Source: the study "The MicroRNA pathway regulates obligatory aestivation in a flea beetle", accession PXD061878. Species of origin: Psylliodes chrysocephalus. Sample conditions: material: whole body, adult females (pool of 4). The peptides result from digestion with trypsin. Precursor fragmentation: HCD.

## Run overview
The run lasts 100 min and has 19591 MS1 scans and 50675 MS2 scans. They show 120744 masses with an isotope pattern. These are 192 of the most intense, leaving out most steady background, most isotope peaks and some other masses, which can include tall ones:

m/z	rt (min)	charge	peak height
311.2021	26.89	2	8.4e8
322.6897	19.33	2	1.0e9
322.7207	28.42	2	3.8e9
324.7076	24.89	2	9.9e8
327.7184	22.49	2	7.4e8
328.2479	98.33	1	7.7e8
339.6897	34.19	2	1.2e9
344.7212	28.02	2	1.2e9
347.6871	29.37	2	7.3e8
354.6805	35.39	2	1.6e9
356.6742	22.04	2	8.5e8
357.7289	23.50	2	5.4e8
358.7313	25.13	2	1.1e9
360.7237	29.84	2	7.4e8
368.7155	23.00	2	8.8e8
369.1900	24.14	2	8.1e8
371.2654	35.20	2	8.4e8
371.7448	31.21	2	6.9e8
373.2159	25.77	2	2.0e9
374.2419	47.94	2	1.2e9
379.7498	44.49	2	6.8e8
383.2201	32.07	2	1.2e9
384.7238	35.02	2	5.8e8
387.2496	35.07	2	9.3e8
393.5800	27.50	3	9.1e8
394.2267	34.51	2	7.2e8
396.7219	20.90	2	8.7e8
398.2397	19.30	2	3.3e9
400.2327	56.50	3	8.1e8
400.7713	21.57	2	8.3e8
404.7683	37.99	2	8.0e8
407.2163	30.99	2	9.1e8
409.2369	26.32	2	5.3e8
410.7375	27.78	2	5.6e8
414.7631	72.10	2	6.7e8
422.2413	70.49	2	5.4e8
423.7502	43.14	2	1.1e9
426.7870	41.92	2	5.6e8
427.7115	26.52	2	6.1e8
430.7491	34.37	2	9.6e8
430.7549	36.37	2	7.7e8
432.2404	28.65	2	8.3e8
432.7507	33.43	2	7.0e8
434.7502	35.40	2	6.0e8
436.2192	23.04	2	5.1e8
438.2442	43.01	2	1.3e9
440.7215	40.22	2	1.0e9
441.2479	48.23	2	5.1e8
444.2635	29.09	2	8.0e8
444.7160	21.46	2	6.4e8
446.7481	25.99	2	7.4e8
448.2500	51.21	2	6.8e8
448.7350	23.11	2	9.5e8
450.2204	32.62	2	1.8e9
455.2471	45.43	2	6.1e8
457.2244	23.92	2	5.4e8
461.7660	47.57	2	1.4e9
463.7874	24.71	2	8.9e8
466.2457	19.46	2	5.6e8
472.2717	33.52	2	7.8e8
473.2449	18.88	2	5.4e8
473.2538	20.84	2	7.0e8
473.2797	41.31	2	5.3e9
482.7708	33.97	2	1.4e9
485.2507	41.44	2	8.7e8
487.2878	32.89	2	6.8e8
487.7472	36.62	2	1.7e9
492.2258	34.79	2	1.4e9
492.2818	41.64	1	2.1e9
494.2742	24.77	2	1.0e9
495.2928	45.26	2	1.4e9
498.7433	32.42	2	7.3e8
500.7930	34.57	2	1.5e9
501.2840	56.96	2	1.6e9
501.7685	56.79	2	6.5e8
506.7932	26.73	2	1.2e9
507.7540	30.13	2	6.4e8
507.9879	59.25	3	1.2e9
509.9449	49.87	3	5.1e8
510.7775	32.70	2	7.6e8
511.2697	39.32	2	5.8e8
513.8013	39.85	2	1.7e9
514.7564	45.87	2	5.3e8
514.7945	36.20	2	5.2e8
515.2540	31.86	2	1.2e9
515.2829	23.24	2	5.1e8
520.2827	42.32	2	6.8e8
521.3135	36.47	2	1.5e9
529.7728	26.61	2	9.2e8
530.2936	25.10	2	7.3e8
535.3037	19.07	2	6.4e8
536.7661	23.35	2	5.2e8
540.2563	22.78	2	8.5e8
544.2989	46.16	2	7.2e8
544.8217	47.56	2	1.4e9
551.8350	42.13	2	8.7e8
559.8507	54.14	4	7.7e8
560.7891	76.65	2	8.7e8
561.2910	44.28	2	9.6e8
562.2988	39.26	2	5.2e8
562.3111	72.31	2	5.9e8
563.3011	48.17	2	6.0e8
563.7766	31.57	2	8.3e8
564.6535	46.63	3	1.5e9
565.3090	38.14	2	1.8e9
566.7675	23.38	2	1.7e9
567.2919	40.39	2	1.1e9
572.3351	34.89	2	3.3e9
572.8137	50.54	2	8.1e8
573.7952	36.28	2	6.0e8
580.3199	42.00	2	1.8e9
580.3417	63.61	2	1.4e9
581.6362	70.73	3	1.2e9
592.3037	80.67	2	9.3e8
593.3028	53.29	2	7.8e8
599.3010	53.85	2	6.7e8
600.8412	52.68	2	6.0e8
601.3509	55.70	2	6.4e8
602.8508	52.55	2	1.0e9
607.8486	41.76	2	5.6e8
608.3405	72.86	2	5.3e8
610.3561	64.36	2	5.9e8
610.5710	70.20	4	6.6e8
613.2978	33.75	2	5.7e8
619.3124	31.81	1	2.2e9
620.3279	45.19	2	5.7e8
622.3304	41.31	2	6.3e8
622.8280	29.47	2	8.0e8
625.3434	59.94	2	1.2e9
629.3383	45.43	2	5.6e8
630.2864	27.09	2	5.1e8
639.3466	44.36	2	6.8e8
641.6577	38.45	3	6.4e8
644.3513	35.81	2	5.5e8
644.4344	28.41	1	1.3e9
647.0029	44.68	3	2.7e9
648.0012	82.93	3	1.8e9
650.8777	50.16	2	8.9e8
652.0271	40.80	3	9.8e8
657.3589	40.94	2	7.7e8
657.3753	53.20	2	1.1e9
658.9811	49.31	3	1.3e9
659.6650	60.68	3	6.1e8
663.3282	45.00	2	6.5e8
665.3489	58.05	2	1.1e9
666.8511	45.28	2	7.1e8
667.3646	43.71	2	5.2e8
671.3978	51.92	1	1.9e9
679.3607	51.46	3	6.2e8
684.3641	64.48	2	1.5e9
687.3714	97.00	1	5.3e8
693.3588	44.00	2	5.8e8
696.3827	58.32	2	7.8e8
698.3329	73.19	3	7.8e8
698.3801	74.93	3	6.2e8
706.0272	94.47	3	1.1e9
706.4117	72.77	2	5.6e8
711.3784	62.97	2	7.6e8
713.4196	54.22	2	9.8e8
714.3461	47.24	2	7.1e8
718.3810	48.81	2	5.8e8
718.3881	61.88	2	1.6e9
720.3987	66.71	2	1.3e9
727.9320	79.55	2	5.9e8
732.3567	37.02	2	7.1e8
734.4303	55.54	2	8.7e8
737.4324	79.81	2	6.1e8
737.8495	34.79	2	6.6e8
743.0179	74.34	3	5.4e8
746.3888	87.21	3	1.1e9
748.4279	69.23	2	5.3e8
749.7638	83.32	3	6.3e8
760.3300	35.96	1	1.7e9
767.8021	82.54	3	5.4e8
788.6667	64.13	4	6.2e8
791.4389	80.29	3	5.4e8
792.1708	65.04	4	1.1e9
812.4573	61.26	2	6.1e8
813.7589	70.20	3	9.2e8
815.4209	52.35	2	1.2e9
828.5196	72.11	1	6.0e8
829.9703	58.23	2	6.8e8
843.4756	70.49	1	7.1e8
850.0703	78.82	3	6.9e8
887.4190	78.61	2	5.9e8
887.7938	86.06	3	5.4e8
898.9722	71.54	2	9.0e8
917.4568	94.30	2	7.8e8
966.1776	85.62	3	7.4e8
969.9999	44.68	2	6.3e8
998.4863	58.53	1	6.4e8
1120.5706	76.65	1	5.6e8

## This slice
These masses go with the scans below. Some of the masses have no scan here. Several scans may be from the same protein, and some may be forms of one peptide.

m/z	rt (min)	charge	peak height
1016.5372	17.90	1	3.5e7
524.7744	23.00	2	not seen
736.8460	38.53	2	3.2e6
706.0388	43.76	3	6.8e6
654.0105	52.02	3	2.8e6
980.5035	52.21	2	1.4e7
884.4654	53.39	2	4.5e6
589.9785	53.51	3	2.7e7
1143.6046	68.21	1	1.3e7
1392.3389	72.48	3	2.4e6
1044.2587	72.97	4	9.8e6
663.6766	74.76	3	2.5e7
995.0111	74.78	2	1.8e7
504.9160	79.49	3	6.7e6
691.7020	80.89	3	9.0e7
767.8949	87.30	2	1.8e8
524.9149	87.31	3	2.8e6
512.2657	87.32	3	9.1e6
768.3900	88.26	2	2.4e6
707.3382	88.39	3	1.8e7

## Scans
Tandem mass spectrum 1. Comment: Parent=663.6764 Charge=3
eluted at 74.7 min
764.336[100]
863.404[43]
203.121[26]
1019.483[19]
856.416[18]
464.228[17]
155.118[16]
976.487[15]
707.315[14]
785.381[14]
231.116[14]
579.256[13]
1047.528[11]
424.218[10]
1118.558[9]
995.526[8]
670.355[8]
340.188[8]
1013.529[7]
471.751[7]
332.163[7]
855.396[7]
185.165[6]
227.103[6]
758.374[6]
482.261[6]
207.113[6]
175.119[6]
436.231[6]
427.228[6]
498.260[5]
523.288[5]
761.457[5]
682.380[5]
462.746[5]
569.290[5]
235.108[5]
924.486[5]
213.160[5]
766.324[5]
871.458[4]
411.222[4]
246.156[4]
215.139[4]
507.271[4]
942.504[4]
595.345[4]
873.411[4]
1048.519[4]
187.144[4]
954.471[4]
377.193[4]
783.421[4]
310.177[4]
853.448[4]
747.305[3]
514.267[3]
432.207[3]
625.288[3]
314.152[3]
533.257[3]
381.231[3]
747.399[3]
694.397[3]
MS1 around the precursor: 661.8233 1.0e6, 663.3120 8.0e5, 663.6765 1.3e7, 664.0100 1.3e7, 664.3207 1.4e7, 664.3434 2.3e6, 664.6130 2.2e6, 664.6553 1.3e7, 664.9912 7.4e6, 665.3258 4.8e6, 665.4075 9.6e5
Assignment: VMTLSPELAALVGQDSMAR 99%
Source protein: Upstream activation factor subunit spp27 (PSYICH_LOCUS6111, A0A9P0CUJ4)
Ions assigned:
764.336[100] y7
863.404[43] y8
203.121[26] a2
1019.483[19] none
856.416[18] none
464.228[17] y4
155.118[16] none
976.487[15] y9
707.315[14] y6
785.381[14] none
231.116[14] b2
579.256[13] y5
1047.528[11] y10
424.218[10] none
1118.558[9] y11
995.526[8] b10-H2O
670.355[8] none
340.188[8] internal-PEL
1013.529[7] b10
471.751[7] none
332.163[7] b3
855.396[7] none
185.165[6] internal-LV-CO
227.103[6] internal-PE
758.374[6] b7
482.261[6] internal-PELAA
207.113[6] none
175.119[6] y1
436.231[6] none
427.228[6] none
498.260[5] none
523.288[5] none
761.457[5] none
682.380[5] none
462.746[5] none
569.290[5] none
235.108[5] none
924.486[5] b9-H2O
213.160[5] internal-LV
766.324[5] none
871.458[4] b8
411.222[4] internal-PELA
246.156[4] y2
215.139[4] internal-TL
507.271[4] none
942.504[4] b9
595.345[4] internal-PELAAL
873.411[4] none
1048.519[4] none
187.144[4] internal-TL-CO
954.471[4] none
377.193[4] y3
783.421[4] none
310.177[4] none
853.448[4] b8-H2O
747.305[3] y7-NH3
514.267[3] b5-H2O
432.207[3] y8 2+
625.288[3] none
314.152[3] b3-H2O
533.257[3] none
381.231[3] none
747.399[3] none
694.397[3] none
Likely co-fragmented peptide: NGPVEGAFTVYADFVNYK/3 at m/z 664.32, with y2 = 310.177 | y3 = 424.218 | y4 = 523.288 | y5 = 670.355 | y6 = 785.381 | y7 = 856.416 | b9 = 873.411 | y8 = 1019.483

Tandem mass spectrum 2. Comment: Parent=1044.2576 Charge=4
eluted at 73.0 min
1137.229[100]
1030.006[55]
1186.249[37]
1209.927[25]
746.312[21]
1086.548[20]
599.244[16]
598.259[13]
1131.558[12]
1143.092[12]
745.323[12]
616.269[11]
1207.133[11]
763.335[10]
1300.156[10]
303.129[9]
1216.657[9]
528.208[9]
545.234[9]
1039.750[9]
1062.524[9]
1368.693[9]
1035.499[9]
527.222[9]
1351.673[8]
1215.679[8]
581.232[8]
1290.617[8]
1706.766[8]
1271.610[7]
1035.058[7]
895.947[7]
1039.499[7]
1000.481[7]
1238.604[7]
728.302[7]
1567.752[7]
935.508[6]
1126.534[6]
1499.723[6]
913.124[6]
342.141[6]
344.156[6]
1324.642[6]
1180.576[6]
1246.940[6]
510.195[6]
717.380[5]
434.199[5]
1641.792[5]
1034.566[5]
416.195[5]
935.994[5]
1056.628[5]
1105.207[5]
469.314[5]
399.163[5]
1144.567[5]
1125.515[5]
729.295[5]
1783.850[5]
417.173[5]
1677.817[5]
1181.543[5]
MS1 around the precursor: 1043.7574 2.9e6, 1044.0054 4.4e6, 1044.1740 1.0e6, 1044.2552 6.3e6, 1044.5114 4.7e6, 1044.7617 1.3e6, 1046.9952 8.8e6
Assignment: SNTGGQAFPQSVFDHWQILPGNPMEAGTRPYGIVQDTR picked at isotope +2 85%
Source protein: Tr-type G domain-containing protein (PSYICH_LOCUS7220, A0A9P0CXX5)
Ions assigned:
1137.229[100] y30 3+
1030.006[55] y19 2+
1186.249[37] y31 3+
1209.927[25] y32 3+
746.312[21] b8-NH3
1086.548[20] y20 2+
599.244[16] b7-NH3
598.259[13] b7-H2O
1131.558[12] none
1143.092[12] y21 2+
745.323[12] b8-H2O
616.269[11] b7
1207.133[11] y22 2+
763.335[10] b8
1300.156[10] y23 2+
303.129[9] b3
1216.657[9] none
528.208[9] b6-NH3
545.234[9] b6
1039.750[9] precursor-NH3 4+ iso1
1062.524[9] none
1368.693[9] y24 2+
1035.499[9] none
527.222[9] b6-H2O
1351.673[8] none
1215.679[8] none
581.232[8] none
1290.617[8] y35 3+
1706.766[8] none
1271.610[7] y34 3+
1035.058[7] none
895.947[7] y16 2+
1039.499[7] precursor-NH3 4+
1000.481[7] none
1238.604[7] none
728.302[7] none
1567.752[7] none
935.508[6] none
1126.534[6] none
1499.723[6] y26 2+
913.124[6] none
342.141[6] b4-H2O
344.156[6] internal-TGGQ
1324.642[6] none
1180.576[6] none
1246.940[6] none
510.195[6] none
717.380[5] y13 2+
434.199[5] none
1641.792[5] none
1034.566[5] none
416.195[5] none
935.994[5] none
1056.628[5] none
1105.207[5] none
469.314[5] none
399.163[5] b5-H2O
1144.567[5] none
1125.515[5] none
729.295[5] none
1783.850[5] none
417.173[5] b5
1677.817[5] none
1181.543[5] none

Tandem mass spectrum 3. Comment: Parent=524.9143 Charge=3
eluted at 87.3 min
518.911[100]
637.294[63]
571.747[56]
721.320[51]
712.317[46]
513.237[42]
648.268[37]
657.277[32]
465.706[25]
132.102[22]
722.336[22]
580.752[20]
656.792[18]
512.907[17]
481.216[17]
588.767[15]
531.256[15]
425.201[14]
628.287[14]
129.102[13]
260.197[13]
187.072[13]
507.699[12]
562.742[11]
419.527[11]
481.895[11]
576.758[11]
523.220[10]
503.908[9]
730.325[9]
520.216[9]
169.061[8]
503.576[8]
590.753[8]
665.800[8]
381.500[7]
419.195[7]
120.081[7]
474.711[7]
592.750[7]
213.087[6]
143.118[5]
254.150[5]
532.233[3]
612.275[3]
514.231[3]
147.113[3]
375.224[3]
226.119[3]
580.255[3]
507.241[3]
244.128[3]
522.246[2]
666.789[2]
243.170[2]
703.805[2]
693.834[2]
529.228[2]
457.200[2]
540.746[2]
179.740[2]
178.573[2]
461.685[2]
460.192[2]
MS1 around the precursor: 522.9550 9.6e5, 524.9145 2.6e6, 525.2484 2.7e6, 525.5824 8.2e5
Assignment: unidentified

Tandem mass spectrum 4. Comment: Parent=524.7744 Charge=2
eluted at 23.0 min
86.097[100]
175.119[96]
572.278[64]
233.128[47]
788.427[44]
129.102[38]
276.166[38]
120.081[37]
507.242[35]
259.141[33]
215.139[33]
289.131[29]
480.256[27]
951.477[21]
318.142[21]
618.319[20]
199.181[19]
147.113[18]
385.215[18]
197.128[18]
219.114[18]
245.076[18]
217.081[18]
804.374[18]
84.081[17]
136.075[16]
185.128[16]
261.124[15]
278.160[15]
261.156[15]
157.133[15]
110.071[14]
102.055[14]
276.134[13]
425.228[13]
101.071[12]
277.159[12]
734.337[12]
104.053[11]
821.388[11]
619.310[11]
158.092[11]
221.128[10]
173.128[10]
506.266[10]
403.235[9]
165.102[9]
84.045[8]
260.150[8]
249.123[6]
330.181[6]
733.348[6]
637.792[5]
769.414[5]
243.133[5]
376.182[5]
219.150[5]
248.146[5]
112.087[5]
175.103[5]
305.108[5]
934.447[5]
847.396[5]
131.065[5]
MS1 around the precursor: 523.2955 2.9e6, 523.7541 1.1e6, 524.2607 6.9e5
Assignment: PYGIVQDTR 99%
Source protein: Tr-type G domain-containing protein (PSYICH_LOCUS7220, A0A9P0CXX5)
Ions assigned:
86.097[100] immonium L/I
175.119[96] y1
572.278[64] none
233.128[47] a2
788.427[44] y7
129.102[38] none
276.166[38] y2
120.081[37] none
507.242[35] none
259.141[33] y2-NH3
215.139[33] none
289.131[29] none
480.256[27] none
951.477[21] y8
318.142[21] b3
618.319[20] y5
199.181[19] none
147.113[18] none
385.215[18] none
197.128[18] none
219.114[18] none
245.076[18] none
217.081[18] none
804.374[18] none
84.081[17] none
136.075[16] immonium Y
185.128[16] none
261.124[15] b2
278.160[15] none
261.156[15] none
157.133[15] none
110.071[14] none
102.055[14] none
276.134[13] none
425.228[13] none
101.071[12] immonium Q
277.159[12] none
734.337[12] none
104.053[11] none
821.388[11] none
619.310[11] none
158.092[11] y1-NH3
221.128[10] none
173.128[10] none
506.266[10] none
403.235[9] none
165.102[9] none
84.045[8] immonium Q-NH3
260.150[8] none
249.123[6] none
330.181[6] none
733.348[6] none
637.792[5] none
769.414[5] none
243.133[5] none
376.182[5] none
219.150[5] none
248.146[5] none
112.087[5] immonium R-NH3
175.103[5] none
305.108[5] none
934.447[5] y8-NH3
847.396[5] none
131.065[5] none

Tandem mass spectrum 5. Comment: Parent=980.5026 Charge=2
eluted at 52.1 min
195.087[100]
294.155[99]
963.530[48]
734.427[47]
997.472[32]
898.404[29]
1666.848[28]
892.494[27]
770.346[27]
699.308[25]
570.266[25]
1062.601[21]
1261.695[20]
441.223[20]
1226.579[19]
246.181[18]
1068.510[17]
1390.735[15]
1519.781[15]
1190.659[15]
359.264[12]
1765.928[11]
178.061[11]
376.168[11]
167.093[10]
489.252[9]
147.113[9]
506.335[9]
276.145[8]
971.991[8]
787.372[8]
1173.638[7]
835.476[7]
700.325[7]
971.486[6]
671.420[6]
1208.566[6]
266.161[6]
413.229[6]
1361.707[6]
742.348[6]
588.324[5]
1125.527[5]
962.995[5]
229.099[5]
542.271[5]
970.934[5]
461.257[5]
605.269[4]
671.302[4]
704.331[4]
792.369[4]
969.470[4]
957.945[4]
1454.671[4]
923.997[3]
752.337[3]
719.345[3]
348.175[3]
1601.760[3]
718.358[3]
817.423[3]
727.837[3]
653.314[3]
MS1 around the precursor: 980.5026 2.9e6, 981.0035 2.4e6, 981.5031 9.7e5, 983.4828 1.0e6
Assignment: GHVFEEAQVAGTPMFIVK 99%
Source protein: Tr-type G domain-containing protein (PSYICH_LOCUS7220, A0A9P0CXX5)
Ions assigned:
195.087[100] b2
294.155[99] b3
963.530[48] y9
734.427[47] y6
997.472[32] b9
898.404[29] b8
1666.848[28] y15
892.494[27] y8
770.346[27] b7
699.308[25] b6
570.266[25] b5
1062.601[21] y10
1261.695[20] y12
441.223[20] b4
1226.579[19] b12
246.181[18] y2
1068.510[17] b10
1390.735[15] y13
1519.781[15] y14
1190.659[15] y11
359.264[12] y3
1765.928[11] y16
178.061[11] none
376.168[11] internal-PMF
167.093[10] a2
489.252[9] internal-PMFI
147.113[9] y1
506.335[9] y4
276.145[8] b3-H2O
971.991[8] precursor-NH3 2+
787.372[8] none
1173.638[7] y11-NH3
835.476[7] y7
700.325[7] none
971.486[6] none
671.420[6] none
1208.566[6] b12-H2O
266.161[6] a3
413.229[6] a4
1361.707[6] none
742.348[6] a7
588.324[5] internal-PMFIV
1125.527[5] b11
962.995[5] none
229.099[5] internal-PM
542.271[5] a5
970.934[5] none
461.257[5] none
605.269[4] none
671.302[4] none
704.331[4] none
792.369[4] b15-H2O 2+
969.470[4] none
957.945[4] none
1454.671[4] b14
923.997[3] none
752.337[3] b7-H2O
719.345[3] none
348.175[3] none
1601.760[3] none
718.358[3] none
817.423[3] none
727.837[3] b14 2+
653.314[3] b13-H2O 2+

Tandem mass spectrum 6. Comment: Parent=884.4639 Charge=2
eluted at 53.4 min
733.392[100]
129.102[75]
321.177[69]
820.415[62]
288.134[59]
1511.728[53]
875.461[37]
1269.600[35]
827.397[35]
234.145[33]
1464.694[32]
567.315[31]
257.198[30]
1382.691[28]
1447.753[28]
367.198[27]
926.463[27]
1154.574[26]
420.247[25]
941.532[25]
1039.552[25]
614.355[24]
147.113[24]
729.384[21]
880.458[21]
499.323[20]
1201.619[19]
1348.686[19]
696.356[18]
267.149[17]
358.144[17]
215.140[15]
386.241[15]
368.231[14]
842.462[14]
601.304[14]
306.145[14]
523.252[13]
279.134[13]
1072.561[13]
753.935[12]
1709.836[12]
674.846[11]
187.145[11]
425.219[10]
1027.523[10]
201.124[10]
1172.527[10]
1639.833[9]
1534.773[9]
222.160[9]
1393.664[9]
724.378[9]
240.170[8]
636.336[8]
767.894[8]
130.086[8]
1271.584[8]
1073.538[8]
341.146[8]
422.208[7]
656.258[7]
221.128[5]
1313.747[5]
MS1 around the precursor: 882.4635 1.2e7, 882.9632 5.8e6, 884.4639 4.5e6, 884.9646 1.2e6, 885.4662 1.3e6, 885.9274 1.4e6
Assignment: KKEIDDLVMEFVSSK 99%
Source protein: Upstream activation factor subunit spp27 (PSYICH_LOCUS6111, A0A9P0CUJ4)
Ions assigned:
733.392[100] none
129.102[75] y1-H2O
321.177[69] y3
820.415[62] y14 2+
288.134[59] none
1511.728[53] y13
875.461[37] precursor-H2O 2+
1269.600[35] y11
827.397[35] y7
234.145[33] y2
1464.694[32] none
567.315[31] y5
257.198[30] b2
1382.691[28] y12
1447.753[28] b12
367.198[27] none
926.463[27] y8
1154.574[26] y10
420.247[25] y4
941.532[25] b8
1039.552[25] y9
614.355[24] b5
147.113[24] y1
729.384[21] b6
880.458[21] none
499.323[20] b4
1201.619[19] b10
1348.686[19] b11
696.356[18] y6
267.149[17] none
358.144[17] none
215.140[15] none
386.241[15] b3
368.231[14] b3-H2O
842.462[14] b7
601.304[14] b10 2+
306.145[14] none
523.252[13] none
279.134[13] none
1072.561[13] b9
753.935[12] none
1709.836[12] none
674.846[11] b11 2+
187.145[11] none
425.219[10] none
1027.523[10] none
201.124[10] none
1172.527[10] none
1639.833[9] y14
1534.773[9] b13
222.160[9] none
1393.664[9] none
724.378[9] b12 2+
240.170[8] b2-NH3
636.336[8] none
767.894[8] b13 2+
130.086[8] y1-NH3
1271.584[8] none
1073.538[8] none
341.146[8] none
422.208[7] none
656.258[7] none
221.128[5] none
1313.747[5] none

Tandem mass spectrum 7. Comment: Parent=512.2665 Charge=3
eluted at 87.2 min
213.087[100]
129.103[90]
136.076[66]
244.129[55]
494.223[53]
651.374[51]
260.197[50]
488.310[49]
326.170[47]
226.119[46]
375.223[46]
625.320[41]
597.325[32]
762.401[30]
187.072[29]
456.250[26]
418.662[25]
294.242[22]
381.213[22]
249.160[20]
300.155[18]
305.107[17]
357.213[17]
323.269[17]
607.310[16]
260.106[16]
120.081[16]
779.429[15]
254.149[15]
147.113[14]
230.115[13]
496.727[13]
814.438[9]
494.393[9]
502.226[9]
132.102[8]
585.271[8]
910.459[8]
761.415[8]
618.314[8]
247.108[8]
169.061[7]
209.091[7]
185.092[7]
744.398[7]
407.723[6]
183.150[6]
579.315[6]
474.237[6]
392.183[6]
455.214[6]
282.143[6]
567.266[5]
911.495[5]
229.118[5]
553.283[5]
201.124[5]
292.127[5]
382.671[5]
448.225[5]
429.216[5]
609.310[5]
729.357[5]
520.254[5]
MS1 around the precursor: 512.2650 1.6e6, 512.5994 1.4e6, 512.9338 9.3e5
Assignment: EGLPDLMQYLDKL 99%
Source protein: Tr-type G domain-containing protein (PSYICH_LOCUS7220, A0A9P0CXX5)
Ions assigned:
213.087[100] internal-PD
129.103[90] none
136.076[66] immonium Y
244.129[55] internal-DK
494.223[53] b5-H2O
651.374[51] y5
260.197[50] y2
488.310[49] y4
326.170[47] internal-LPD
226.119[46] none
375.223[46] y3
625.320[41] b6
597.325[32] a6
762.401[30] y6-NH3
187.072[29] b2
456.250[26] none
418.662[25] none
294.242[22] none
381.213[22] y6-H2O 2+
249.160[20] none
300.155[18] b3
305.107[17] none
357.213[17] y3-H2O
323.269[17] none
607.310[16] b6-H2O
260.106[16] internal-MQ
120.081[16] none
779.429[15] y6
254.149[15] none
147.113[14] none
230.115[13] none
496.727[13] none
814.438[9] none
494.393[9] none
502.226[9] none
132.102[8] y1
585.271[8] internal-PDLMQ
910.459[8] none
761.415[8] y6-H2O
618.314[8] y10 2+
247.108[8] none
169.061[7] b2-H2O
209.091[7] none
185.092[7] internal-PD-CO
744.398[7] none
407.723[6] none
183.150[6] none
579.315[6] none
474.237[6] none
392.183[6] internal-YLD
455.214[6] none
282.143[6] b3-H2O
567.266[5] none
911.495[5] none
229.118[5] internal-DL
553.283[5] none
201.124[5] internal-DL-CO
292.127[5] internal-QY
382.671[5] none
448.225[5] none
429.216[5] none
609.310[5] y10-H2O 2+
729.357[5] none
520.254[5] none

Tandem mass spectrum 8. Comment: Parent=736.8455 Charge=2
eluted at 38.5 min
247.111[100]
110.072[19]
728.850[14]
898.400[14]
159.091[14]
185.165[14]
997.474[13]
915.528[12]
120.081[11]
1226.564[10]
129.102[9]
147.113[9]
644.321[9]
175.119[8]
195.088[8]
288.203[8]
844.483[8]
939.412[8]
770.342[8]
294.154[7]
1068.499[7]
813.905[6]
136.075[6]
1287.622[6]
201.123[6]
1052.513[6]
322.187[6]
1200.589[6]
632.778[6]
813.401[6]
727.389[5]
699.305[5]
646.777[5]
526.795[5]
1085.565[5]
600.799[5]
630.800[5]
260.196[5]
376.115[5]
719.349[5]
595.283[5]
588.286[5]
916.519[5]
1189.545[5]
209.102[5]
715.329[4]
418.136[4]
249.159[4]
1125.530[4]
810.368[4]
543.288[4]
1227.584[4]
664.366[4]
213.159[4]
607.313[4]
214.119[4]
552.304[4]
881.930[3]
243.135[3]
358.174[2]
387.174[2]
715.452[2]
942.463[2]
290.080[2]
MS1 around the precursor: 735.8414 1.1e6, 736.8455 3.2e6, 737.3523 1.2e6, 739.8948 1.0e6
Relative to scan 5, this peptide measures about 487.31 Da lighter. The peaks in common include that scan's b3, b6, b7, b8, b9, b10, b11 and b12. Moved by the same mass: scan 5's y6 to 247.111 (y2 here).
Assignment: GHVFEEAQVAGTPM 99%
Source protein: Tr-type G domain-containing protein (PSYICH_LOCUS7220, A0A9P0CXX5)
Ions assigned:
247.111[100] y2
110.072[19] immonium H
728.850[14] none
898.400[14] b8
159.091[14] none
185.165[14] none
997.474[13] b9
915.528[12] none
120.081[11] immonium F
1226.564[10] b12
129.102[9] none
147.113[9] none
644.321[9] none
175.119[8] none
195.088[8] b2
288.203[8] none
844.483[8] none
939.412[8] none
770.342[8] b7
294.154[7] b3
1068.499[7] b10
813.905[6] none
136.075[6] none
1287.622[6] none
201.123[6] none
1052.513[6] none
322.187[6] none
1200.589[6] none
632.778[6] none
813.401[6] none
727.389[5] none
699.305[5] b6
646.777[5] none
526.795[5] none
1085.565[5] none
600.799[5] none
630.800[5] none
260.196[5] none
376.115[5] none
719.349[5] none
595.283[5] none
588.286[5] none
916.519[5] none
1189.545[5] none
209.102[5] none
715.329[4] none
418.136[4] none
249.159[4] none
1125.530[4] b11
810.368[4] none
543.288[4] none
1227.584[4] none
664.366[4] none
213.159[4] none
607.313[4] none
214.119[4] none
552.304[4] none
881.930[3] none
243.135[3] none
358.174[2] none
387.174[2] y4-H2O
715.452[2] none
942.463[2] none
290.080[2] none

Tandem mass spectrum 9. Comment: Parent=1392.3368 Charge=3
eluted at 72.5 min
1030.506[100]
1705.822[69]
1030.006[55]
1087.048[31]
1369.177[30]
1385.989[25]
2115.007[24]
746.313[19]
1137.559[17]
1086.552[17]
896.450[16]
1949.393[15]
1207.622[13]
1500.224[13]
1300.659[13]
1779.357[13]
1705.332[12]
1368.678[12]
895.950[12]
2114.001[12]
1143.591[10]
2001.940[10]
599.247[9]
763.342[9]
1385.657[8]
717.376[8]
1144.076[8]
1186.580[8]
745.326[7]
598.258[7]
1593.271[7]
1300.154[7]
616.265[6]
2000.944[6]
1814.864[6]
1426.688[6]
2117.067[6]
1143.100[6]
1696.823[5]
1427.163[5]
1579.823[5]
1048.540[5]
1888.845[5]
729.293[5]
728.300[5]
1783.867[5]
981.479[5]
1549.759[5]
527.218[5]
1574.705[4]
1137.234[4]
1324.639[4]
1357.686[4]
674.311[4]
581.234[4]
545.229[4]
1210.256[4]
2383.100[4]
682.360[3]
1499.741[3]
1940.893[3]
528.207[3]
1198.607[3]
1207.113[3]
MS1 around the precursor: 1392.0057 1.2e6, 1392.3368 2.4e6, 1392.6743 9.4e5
Assignment: SNTGGQAFPQSVFDHWQ(deam)ILPGNPMEAGTRPYGIVQDTR picked at isotope +2 70% or SNTGGQAFPQSVFDHWQILPGN(deam)PMEAGTRPYGIVQDTR picked at isotope +2 20%
Source protein: Tr-type G domain-containing protein (PSYICH_LOCUS7220, A0A9P0CXX5)
Ions assigned (top candidate):
1030.506[100] y19 2+ iso1
1705.822[69] y30 2+
1030.006[55] y19 2+
1087.048[31] y20 2+ iso1
1369.177[30] y24 2+
1385.989[25] precursor-NH3 3+
2115.007[24] b19
746.313[19] b8-NH3
1137.559[17] none
1086.552[17] y20 2+
896.450[16] y16 2+ iso1
1949.393[15] b36 2+
1207.622[13] y22 2+
1500.224[13] y26 2+
1300.659[13] y23 2+
1779.357[13] y31 2+
1705.332[12] none
1368.678[12] none
895.950[12] y16 2+
2114.001[12] none
1143.591[10] none
2001.940[10] b18
599.247[9] b7-NH3
763.342[9] b8
1385.657[8] precursor-H2O 3+
717.376[8] y13 2+
1144.076[8] none
1186.580[8] none
745.326[7] b8-H2O
598.258[7] b7-H2O
1593.271[7] y28 2+
1300.154[7] none
616.265[6] b7
2000.944[6] none
1814.864[6] y32 2+
1426.688[6] y25 2+
2117.067[6] none
1143.100[6] y21 2+
1696.823[5] y30-H2O 2+
1427.163[5] none
1579.823[5] none
1048.540[5] y9
1888.845[5] b17
729.293[5] none
728.300[5] none
1783.867[5] none
981.479[5] y18 2+
1549.759[5] y27 2+
527.218[5] b6-H2O
1574.705[4] none
1137.234[4] none
1324.639[4] y36 3+
1357.686[4] none
674.311[4] internal-PQSVFD
581.234[4] none
545.229[4] b6
1210.256[4] none
2383.100[4] b22
682.360[3] none
1499.741[3] none
1940.893[3] b36-NH3 2+
528.207[3] b6-NH3
1198.607[3] y22-H2O 2+
1207.113[3] none

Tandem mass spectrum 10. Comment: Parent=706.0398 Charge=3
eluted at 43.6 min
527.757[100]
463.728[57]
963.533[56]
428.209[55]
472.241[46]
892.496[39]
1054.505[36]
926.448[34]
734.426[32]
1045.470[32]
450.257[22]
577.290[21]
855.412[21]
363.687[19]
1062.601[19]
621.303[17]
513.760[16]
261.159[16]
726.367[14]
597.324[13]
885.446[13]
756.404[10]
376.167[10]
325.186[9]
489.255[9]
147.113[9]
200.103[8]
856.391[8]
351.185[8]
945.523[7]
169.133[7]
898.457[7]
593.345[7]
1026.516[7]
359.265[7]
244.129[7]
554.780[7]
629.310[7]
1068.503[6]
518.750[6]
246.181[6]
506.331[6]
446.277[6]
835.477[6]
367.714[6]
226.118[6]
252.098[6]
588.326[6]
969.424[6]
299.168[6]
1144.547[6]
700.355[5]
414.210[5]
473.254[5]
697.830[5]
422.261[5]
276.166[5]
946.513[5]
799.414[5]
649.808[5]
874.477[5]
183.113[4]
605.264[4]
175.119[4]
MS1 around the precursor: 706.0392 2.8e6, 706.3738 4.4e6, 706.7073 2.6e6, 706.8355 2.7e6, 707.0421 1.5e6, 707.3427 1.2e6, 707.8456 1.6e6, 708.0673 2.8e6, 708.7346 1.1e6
Compared with scan 5, the neutral mass is about 156.11 Da heavier. The peaks in common include scan 5's y2, y3, y4, y6, y7, y8, y9 and y10. Shifted by that mass: that scan's b2 to 351.185 (b3 here), b3 to 450.257 (b4 here), b4 to 597.324 (b5 here), b5 to 726.367 (b6 here), b6 to 855.412 (b7 here).
Assignment: RGHVFEEAQVAGTPMFIVK 99%
Source protein: Tr-type G domain-containing protein (PSYICH_LOCUS7220, A0A9P0CXX5)
Ions assigned:
527.757[100] b9 2+
463.728[57] b8 2+
963.533[56] y9
428.209[55] b7 2+
472.241[46] none
892.496[39] y8
1054.505[36] b9
926.448[34] b8
734.426[32] y6
1045.470[32] none
450.257[22] b4
577.290[21] b10 2+
855.412[21] b7
363.687[19] b6 2+
1062.601[19] y10
621.303[17] none
513.760[16] none
261.159[16] internal-FI
726.367[14] b6
597.324[13] b5
885.446[13] none
756.404[10] none
376.167[10] internal-PMF
325.186[9] none
489.255[9] internal-PMFI
147.113[9] y1
200.103[8] internal-AQ
856.391[8] none
351.185[8] b3
945.523[7] y9-H2O
169.133[7] none
898.457[7] a8
593.345[7] none
1026.516[7] a9
359.265[7] y3
244.129[7] none
554.780[7] none
629.310[7] none
1068.503[6] none
518.750[6] b9-H2O 2+
246.181[6] y2
506.331[6] y4
446.277[6] none
835.477[6] y7
367.714[6] y6 2+
226.118[6] none
252.098[6] none
588.326[6] none
969.424[6] none
299.168[6] b5 2+
1144.547[6] none
700.355[5] none
414.210[5] none
473.254[5] none
697.830[5] none
422.261[5] a4
276.166[5] none
946.513[5] y9-NH3
799.414[5] none
649.808[5] none
874.477[5] y8-H2O
183.113[4] none
605.264[4] none
175.119[4] none
Likely co-fragmented peptide: NGPVC(cam)EYFGITR/2 at m/z 706.84, with y1 = 175.119 | y2 = 276.166 | y6 = 756.404 | y7 = 885.446 | y8 = 1045.470 | y9 = 1144.547

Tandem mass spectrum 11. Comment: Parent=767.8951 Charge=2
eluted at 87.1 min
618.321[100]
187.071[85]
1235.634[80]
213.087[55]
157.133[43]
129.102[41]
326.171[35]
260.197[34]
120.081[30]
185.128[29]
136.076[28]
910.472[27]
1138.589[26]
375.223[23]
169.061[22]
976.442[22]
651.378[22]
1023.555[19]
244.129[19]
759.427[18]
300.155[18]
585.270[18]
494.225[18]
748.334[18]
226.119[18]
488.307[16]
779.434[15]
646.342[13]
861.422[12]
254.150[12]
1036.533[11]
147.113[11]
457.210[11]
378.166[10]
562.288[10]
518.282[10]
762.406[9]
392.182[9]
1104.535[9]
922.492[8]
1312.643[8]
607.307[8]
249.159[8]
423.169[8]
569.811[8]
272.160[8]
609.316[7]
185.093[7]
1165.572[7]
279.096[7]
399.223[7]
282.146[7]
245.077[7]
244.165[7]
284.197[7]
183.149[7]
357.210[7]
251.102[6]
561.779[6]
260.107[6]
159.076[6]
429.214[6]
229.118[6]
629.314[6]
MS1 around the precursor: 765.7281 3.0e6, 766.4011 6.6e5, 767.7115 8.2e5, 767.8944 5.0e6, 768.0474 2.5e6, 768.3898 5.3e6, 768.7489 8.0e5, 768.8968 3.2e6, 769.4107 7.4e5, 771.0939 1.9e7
Same neutral mass as scan 7, at another charge and at about the same time. Recurring here: that scan's b2, b3, y2, y3, y4, y5, y6 and y10 2+.
Assignment: EGLPDLMQYLDKL 99%
Source protein: Tr-type G domain-containing protein (PSYICH_LOCUS7220, A0A9P0CXX5)
Ions assigned:
618.321[100] y10 2+
187.071[85] b2
1235.634[80] y10
213.087[55] internal-PD
157.133[43] none
129.102[41] none
326.171[35] internal-LPD
260.197[34] y2
120.081[30] none
185.128[29] none
136.076[28] immonium Y
910.472[27] y7
1138.589[26] y9
375.223[23] y3
169.061[22] b2-H2O
976.442[22] none
651.378[22] y5
1023.555[19] y8
244.129[19] internal-DK
759.427[18] none
300.155[18] b3
585.270[18] internal-PDLMQ
494.225[18] b5-H2O
748.334[18] internal-PDLMQY
226.119[18] none
488.307[16] y4
779.434[15] y6
646.342[13] none
861.422[12] none
254.150[12] none
1036.533[11] none
147.113[11] none
457.210[11] internal-PDLM
378.166[10] none
562.288[10] none
518.282[10] none
762.406[9] y6-NH3
392.182[9] internal-YLD
1104.535[9] none
922.492[8] none
1312.643[8] none
607.307[8] b6-H2O
249.159[8] none
423.169[8] internal-MQY
569.811[8] none
272.160[8] a3
609.316[7] y10-H2O 2+
185.093[7] internal-PD-CO
1165.572[7] none
279.096[7] none
399.223[7] none
282.146[7] b3-H2O
245.077[7] none
244.165[7] none
284.197[7] none
183.149[7] none
357.210[7] y3-H2O
251.102[6] none
561.779[6] none
260.107[6] internal-MQ
159.076[6] a2
429.214[6] none
229.118[6] internal-DL
629.314[6] none

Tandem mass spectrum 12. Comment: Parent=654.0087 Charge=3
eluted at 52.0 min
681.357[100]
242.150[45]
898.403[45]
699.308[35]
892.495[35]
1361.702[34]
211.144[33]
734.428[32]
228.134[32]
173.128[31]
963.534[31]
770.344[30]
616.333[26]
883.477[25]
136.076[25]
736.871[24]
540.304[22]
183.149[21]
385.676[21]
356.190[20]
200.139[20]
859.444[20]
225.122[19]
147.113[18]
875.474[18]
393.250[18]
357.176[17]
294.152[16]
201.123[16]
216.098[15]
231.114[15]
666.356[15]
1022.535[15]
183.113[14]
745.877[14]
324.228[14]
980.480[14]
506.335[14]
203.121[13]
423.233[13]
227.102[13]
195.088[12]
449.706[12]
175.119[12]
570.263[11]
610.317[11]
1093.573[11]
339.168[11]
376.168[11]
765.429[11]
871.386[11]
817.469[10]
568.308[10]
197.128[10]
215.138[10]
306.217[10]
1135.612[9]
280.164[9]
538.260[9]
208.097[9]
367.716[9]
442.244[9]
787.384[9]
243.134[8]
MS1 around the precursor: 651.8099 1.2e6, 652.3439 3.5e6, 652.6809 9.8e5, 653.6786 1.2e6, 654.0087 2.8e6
The same neutral mass as scan 5, in a different charge state and at about the same time. Shared peaks include scan 5's b6, b7, b8, y1, y4, y6, y8 and y9.
Assignment: GHVFEEAQVAGTPMFIVK 90%
Source protein: Tr-type G domain-containing protein (PSYICH_LOCUS7220, A0A9P0CXX5)
Ions assigned:
681.357[100] none
242.150[45] none
898.403[45] b8
699.308[35] b6
892.495[35] y8
1361.702[34] none
211.144[33] none
734.428[32] y6
228.134[32] internal-VAG
173.128[31] none
963.534[31] y9
770.344[30] b7
616.333[26] none
883.477[25] none
136.076[25] none
736.871[24] none
540.304[22] none
183.149[21] none
385.676[21] b7 2+
356.190[20] internal-QVAG
200.139[20] none
859.444[20] none
225.122[19] none
147.113[18] y1
875.474[18] y8-NH3
393.250[18] none
357.176[17] none
294.152[16] b3
201.123[16] none
216.098[15] none
231.114[15] none
666.356[15] none
1022.535[15] none
183.113[14] none
745.877[14] none
324.228[14] none
980.480[14] none
506.335[14] y4
203.121[13] none
423.233[13] none
227.102[13] none
195.088[12] b2
449.706[12] b8 2+
175.119[12] none
570.263[11] b5
610.317[11] none
1093.573[11] none
339.168[11] none
376.168[11] internal-PMF
765.429[11] none
871.386[11] none
817.469[10] y7-H2O
568.308[10] none
197.128[10] none
215.138[10] none
306.217[10] none
1135.612[9] none
280.164[9] none
538.260[9] none
208.097[9] none
367.716[9] y6 2+
442.244[9] none
787.384[9] none
243.134[8] none

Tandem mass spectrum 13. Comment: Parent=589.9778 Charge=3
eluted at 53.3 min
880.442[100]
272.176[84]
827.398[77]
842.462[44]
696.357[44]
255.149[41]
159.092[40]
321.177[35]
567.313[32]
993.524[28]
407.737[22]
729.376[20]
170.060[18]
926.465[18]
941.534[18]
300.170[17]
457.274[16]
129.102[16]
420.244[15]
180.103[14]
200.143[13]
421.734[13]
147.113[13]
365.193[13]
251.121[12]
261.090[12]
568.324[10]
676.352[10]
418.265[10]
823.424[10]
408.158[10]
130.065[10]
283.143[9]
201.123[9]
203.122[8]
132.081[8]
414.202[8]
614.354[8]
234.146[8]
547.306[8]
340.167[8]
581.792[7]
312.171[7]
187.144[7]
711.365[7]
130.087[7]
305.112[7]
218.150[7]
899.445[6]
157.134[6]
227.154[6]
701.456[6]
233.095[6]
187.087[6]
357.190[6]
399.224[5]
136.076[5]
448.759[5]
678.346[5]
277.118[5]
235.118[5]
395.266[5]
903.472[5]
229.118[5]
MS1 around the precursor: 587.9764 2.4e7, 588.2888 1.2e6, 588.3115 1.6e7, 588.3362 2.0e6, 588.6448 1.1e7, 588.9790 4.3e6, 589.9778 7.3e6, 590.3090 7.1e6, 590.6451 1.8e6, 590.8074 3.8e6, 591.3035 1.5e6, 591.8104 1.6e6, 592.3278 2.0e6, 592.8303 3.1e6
Same neutral mass as scan 6, at another charge and at about the same time. Recurring here: that scan's y1, y2, y3, y4, y5, y6, y7 and y8.
Assignment: KKEIDDLVMEFVSSK 99%
Source protein: Upstream activation factor subunit spp27 (PSYICH_LOCUS6111, A0A9P0CUJ4)
Ions assigned:
880.442[100] none
272.176[84] none
827.398[77] y7
842.462[44] b7
696.357[44] y6
255.149[41] none
159.092[40] none
321.177[35] y3
567.313[32] y5
993.524[28] none
407.737[22] none
729.376[20] b6
170.060[18] none
926.465[18] y8
941.534[18] b8
300.170[17] none
457.274[16] none
129.102[16] b2 2+
420.244[15] y4
180.103[14] none
200.143[13] none
421.734[13] b7 2+
147.113[13] y1
365.193[13] b6 2+
251.121[12] none
261.090[12] none
568.324[10] none
676.352[10] none
418.265[10] none
823.424[10] none
408.158[10] internal-MEF
130.065[10] none
283.143[9] none
201.123[9] none
203.122[8] none
132.081[8] none
414.202[8] y7 2+
614.354[8] b5
234.146[8] y2
547.306[8] none
340.167[8] y6-NH3 2+
581.792[7] none
312.171[7] none
187.144[7] none
711.365[7] b6-H2O
130.087[7] y1-NH3
305.112[7] none
218.150[7] none
899.445[6] none
157.134[6] none
227.154[6] none
701.456[6] none
233.095[6] none
187.087[6] none
357.190[6] none
399.224[5] none
136.076[5] none
448.759[5] none
678.346[5] y6-H2O
277.118[5] none
235.118[5] none
395.266[5] none
903.472[5] none
229.118[5] none
Likely co-fragmented peptide: WLGFEESLAK/2 at m/z 590.31, with y2 = 218.150 | b2 = 300.170 | b3 = 357.190 | y4 = 418.265 | y5 = 547.306 | y6 = 676.352 | y7 = 823.424 | y8 = 880.442 | y9 = 993.524

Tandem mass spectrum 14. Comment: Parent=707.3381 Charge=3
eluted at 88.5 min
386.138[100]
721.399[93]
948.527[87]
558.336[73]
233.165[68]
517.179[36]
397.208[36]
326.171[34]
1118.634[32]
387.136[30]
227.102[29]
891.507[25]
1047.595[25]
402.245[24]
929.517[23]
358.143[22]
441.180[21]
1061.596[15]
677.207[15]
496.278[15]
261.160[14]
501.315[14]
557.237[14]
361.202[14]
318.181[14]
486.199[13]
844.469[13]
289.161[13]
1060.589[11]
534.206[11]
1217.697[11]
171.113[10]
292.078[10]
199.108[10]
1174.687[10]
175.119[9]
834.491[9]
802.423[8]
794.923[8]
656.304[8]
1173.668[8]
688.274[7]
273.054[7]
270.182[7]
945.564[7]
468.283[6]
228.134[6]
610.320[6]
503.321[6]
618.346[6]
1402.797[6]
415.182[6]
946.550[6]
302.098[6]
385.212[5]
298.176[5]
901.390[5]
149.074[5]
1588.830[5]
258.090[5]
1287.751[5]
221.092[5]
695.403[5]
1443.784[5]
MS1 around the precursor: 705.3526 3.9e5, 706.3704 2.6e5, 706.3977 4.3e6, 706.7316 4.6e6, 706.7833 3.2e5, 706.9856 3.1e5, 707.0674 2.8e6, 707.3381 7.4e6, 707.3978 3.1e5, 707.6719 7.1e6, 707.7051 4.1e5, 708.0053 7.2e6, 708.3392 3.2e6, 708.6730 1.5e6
Assignment: C(pyrocam)EIMC(cam)PEVAVGGIYGVLNR 75%
Source protein: Tr-type G domain-containing protein (PSYICH_LOCUS7220, A0A9P0CXX5), if the peptide is right
Ions assigned:
386.138[100] b3
721.399[93] y6
948.527[87] y9
558.336[73] y5
233.165[68] none
517.179[36] b4
397.208[36] internal-PEVA
326.171[34] internal-PEV
1118.634[32] y11
387.136[30] internal-C(cam)PE
227.102[29] internal-PE
891.507[25] y8
1047.595[25] y10
402.245[24] y3
929.517[23] none
358.143[22] a3
441.180[21] none
1061.596[15] none
677.207[15] b5
496.278[15] internal-PEVAV
261.160[14] none
501.315[14] y4
557.237[14] none
361.202[14] y6 2+
318.181[14] none
486.199[13] internal-C(cam)PEV
844.469[13] none
289.161[13] y2
1060.589[11] none
534.206[11] internal-EIMC(cam)
1217.697[11] y12
171.113[10] internal-VA
292.078[10] internal-MC(cam)
199.108[10] internal-PE-CO
1174.687[10] none
175.119[9] y1
834.491[9] y7
802.423[8] y15 2+
794.923[8] none
656.304[8] none
1173.668[8] none
688.274[7] none
273.054[7] b2
270.182[7] internal-VAV
945.564[7] none
468.283[6] none
228.134[6] internal-LN
610.320[6] none
503.321[6] none
618.346[6] none
1402.797[6] none
415.182[6] none
946.550[6] none
302.098[6] none
385.212[5] none
298.176[5] none
901.390[5] none
149.074[5] none
1588.830[5] none
258.090[5] internal-C(cam)P
1287.751[5] none
221.092[5] internal-YG
695.403[5] none
1443.784[5] y14

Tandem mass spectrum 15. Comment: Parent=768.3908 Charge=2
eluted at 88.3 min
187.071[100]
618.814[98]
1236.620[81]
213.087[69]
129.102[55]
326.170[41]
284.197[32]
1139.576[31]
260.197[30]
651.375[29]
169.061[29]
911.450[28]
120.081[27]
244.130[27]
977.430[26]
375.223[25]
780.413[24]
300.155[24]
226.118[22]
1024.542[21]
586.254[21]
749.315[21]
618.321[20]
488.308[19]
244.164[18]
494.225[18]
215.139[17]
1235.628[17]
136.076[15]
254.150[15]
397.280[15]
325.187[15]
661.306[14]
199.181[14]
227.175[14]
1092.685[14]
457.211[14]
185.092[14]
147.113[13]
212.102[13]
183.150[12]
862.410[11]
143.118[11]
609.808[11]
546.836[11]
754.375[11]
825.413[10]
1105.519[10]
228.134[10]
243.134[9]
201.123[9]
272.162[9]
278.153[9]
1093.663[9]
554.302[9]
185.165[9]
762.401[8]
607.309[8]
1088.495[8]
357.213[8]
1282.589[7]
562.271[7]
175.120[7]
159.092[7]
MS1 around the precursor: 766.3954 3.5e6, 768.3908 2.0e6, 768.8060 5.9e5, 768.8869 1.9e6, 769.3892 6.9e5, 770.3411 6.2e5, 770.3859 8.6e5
Against scan 7, this peptide measures about 0.99 Da heavier. Shared peaks include scan 7's b2, b3, y2, y3, y4 and y5. Shifted by that mass, divided by the ion's charge: scan 7's y6 to 780.413, y10 2+ to 618.814.
Assignment: EGLPDLMQ(deam)YLDKL 99%
Source protein: Tr-type G domain-containing protein (PSYICH_LOCUS7220, A0A9P0CXX5)
Ions assigned:
187.071[100] b2
618.814[98] y10 2+
1236.620[81] y10
213.087[69] internal-PD
129.102[55] none
326.170[41] internal-LPD
284.197[32] none
1139.576[31] y9
260.197[30] y2
651.375[29] y5
169.061[29] b2-H2O
911.450[28] y7
120.081[27] none
244.130[27] internal-DK
977.430[26] none
375.223[25] y3
780.413[24] y6
300.155[24] b3
226.118[22] none
1024.542[21] y8
586.254[21] internal-PDLMQ(deam)
749.315[21] internal-PDLMQ(deam)Y
618.321[20] none
488.308[19] y4
244.164[18] none
494.225[18] b5-H2O
215.139[17] none
1235.628[17] none
136.076[15] immonium Y
254.150[15] none
397.280[15] none
325.187[15] none
661.306[14] none
199.181[14] none
227.175[14] none
1092.685[14] none
457.211[14] internal-PDLM
185.092[14] internal-PD-CO
147.113[13] none
212.102[13] none
183.150[12] none
862.410[11] none
143.118[11] none
609.808[11] y10-H2O 2+
546.836[11] none
754.375[11] none
825.413[10] none
1105.519[10] none
228.134[10] none
243.134[9] none
201.123[9] none
272.162[9] a3
278.153[9] none
1093.663[9] none
554.302[9] none
185.165[9] none
762.401[8] y6-H2O
607.309[8] b6-H2O
1088.495[8] none
357.213[8] y3-H2O
1282.589[7] none
562.271[7] none
175.120[7] none
159.092[7] none

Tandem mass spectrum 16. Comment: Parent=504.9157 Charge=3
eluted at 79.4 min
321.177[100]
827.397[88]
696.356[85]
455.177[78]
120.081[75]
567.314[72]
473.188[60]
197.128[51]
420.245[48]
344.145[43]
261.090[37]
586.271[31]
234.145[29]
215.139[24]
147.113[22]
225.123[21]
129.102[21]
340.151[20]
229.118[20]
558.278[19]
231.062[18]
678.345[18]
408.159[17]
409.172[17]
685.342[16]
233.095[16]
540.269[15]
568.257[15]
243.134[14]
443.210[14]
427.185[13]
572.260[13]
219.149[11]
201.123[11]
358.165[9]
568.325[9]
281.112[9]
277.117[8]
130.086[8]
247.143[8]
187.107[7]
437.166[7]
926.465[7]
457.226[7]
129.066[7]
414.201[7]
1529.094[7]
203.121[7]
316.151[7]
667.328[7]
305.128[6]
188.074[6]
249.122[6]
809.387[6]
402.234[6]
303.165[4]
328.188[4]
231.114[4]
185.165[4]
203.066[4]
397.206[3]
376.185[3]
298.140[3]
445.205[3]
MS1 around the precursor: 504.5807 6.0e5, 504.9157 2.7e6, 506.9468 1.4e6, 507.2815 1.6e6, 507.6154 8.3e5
Assignment: EIDDLVMEFVSSK picked at isotope +1 99%
Source protein: Upstream activation factor subunit spp27 (PSYICH_LOCUS6111, A0A9P0CUJ4)
Ions assigned:
321.177[100] y3
827.397[88] y7
696.356[85] y6
455.177[78] b4-H2O
120.081[75] immonium F
567.314[72] y5
473.188[60] b4
197.128[51] none
420.245[48] y4
344.145[43] internal-IDD
261.090[37] internal-ME
586.271[31] b5
234.145[29] y2
215.139[24] a2
147.113[22] y1
225.123[21] b2-H2O
129.102[21] y1-H2O
340.151[20] b3-H2O
229.118[20] internal-ID
558.278[19] a5
231.062[18] internal-DD
678.345[18] y6-H2O
408.159[17] internal-MEF
409.172[17] none
685.342[16] b6
233.095[16] internal-ME-CO
540.269[15] none
568.257[15] b5-H2O
243.134[14] b2
443.210[14] none
427.185[13] none
572.260[13] none
219.149[11] internal-FV-CO
201.123[11] internal-ID-CO
358.165[9] b3
568.325[9] none
281.112[9] none
277.117[8] internal-EF
130.086[8] y1-NH3
247.143[8] internal-FV
187.107[7] internal-VS
437.166[7] none
926.465[7] y8
457.226[7] internal-IDDL
129.066[7] none
414.201[7] y7 2+
1529.094[7] none
203.121[7] internal-VM-CO
316.151[7] none
667.328[7] b6-H2O
305.128[6] none
188.074[6] none
249.122[6] internal-EF-CO
809.387[6] y7-H2O
402.234[6] y4-H2O
303.165[4] y3-H2O
328.188[4] internal-DLV
231.114[4] internal-VM
185.165[4] none
203.066[4] internal-DD-CO
397.206[3] none
376.185[3] internal-EFV
298.140[3] none
445.205[3] none

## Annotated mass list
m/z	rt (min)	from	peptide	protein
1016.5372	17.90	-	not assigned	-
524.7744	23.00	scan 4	PYGIVQDTR	Tr-type G domain-containing protein (A0A9P0CXX5)
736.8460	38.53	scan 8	GHVFEEAQVAGTPM	Tr-type G domain-containing protein (A0A9P0CXX5)
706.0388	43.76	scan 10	RGHVFEEAQVAGTPMFIVK	Tr-type G domain-containing protein (A0A9P0CXX5)
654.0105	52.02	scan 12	GHVFEEAQVAGTPMFIVK	Tr-type G domain-containing protein (A0A9P0CXX5)
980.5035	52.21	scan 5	GHVFEEAQVAGTPMFIVK	Tr-type G domain-containing protein (A0A9P0CXX5)
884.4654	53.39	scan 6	KKEIDDLVMEFVSSK	Upstream activation factor subunit spp27 (A0A9P0CUJ4)
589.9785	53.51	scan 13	KKEIDDLVMEFVSSK	Upstream activation factor subunit spp27 (A0A9P0CUJ4)
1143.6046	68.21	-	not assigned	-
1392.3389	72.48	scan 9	SNTGGQAFPQSVFDHWQ(deam)ILPGNPMEAGTRPYGIVQDTR picked at isotope +2 (uncertain)	Tr-type G domain-containing protein (A0A9P0CXX5)
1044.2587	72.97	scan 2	SNTGGQAFPQSVFDHWQILPGNPMEAGTRPYGIVQDTR picked at isotope +2	Tr-type G domain-containing protein (A0A9P0CXX5)
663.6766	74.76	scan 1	VMTLSPELAALVGQDSMAR	Upstream activation factor subunit spp27 (A0A9P0CUJ4)
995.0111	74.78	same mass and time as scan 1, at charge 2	VMTLSPELAALVGQDSMAR	Upstream activation factor subunit spp27 (A0A9P0CUJ4)
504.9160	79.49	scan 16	EIDDLVMEFVSSK picked at isotope +1	Upstream activation factor subunit spp27 (A0A9P0CUJ4)
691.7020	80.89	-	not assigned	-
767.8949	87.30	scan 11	EGLPDLMQYLDKL	Tr-type G domain-containing protein (A0A9P0CXX5)
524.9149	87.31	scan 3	not assigned	-
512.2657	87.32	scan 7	EGLPDLMQYLDKL	Tr-type G domain-containing protein (A0A9P0CXX5)
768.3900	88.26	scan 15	EGLPDLMQ(deam)YLDKL	Tr-type G domain-containing protein (A0A9P0CXX5)
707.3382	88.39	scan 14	C(pyrocam)EIMC(cam)PEVAVGGIYGVLNR (uncertain)	Tr-type G domain-containing protein (A0A9P0CXX5), if the peptide is right

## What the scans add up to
- Scans 1, 6, 13 and 16: 3 peptides of Upstream activation factor subunit spp27 (PSYICH_LOCUS6111, A0A9P0CUJ4). These scans cover residues 46-60 and 183-201 of its 256 residues.
- Scans 2, 4, 5, 7, 8, 9, 10, 11, 12 and 15: 6 peptides of Tr-type G domain-containing protein (PSYICH_LOCUS7220, A0A9P0CXX5). These scans cover residues 753-771, 788-825 and 832-844 of its 844 residues. Scan 14 may belong here too.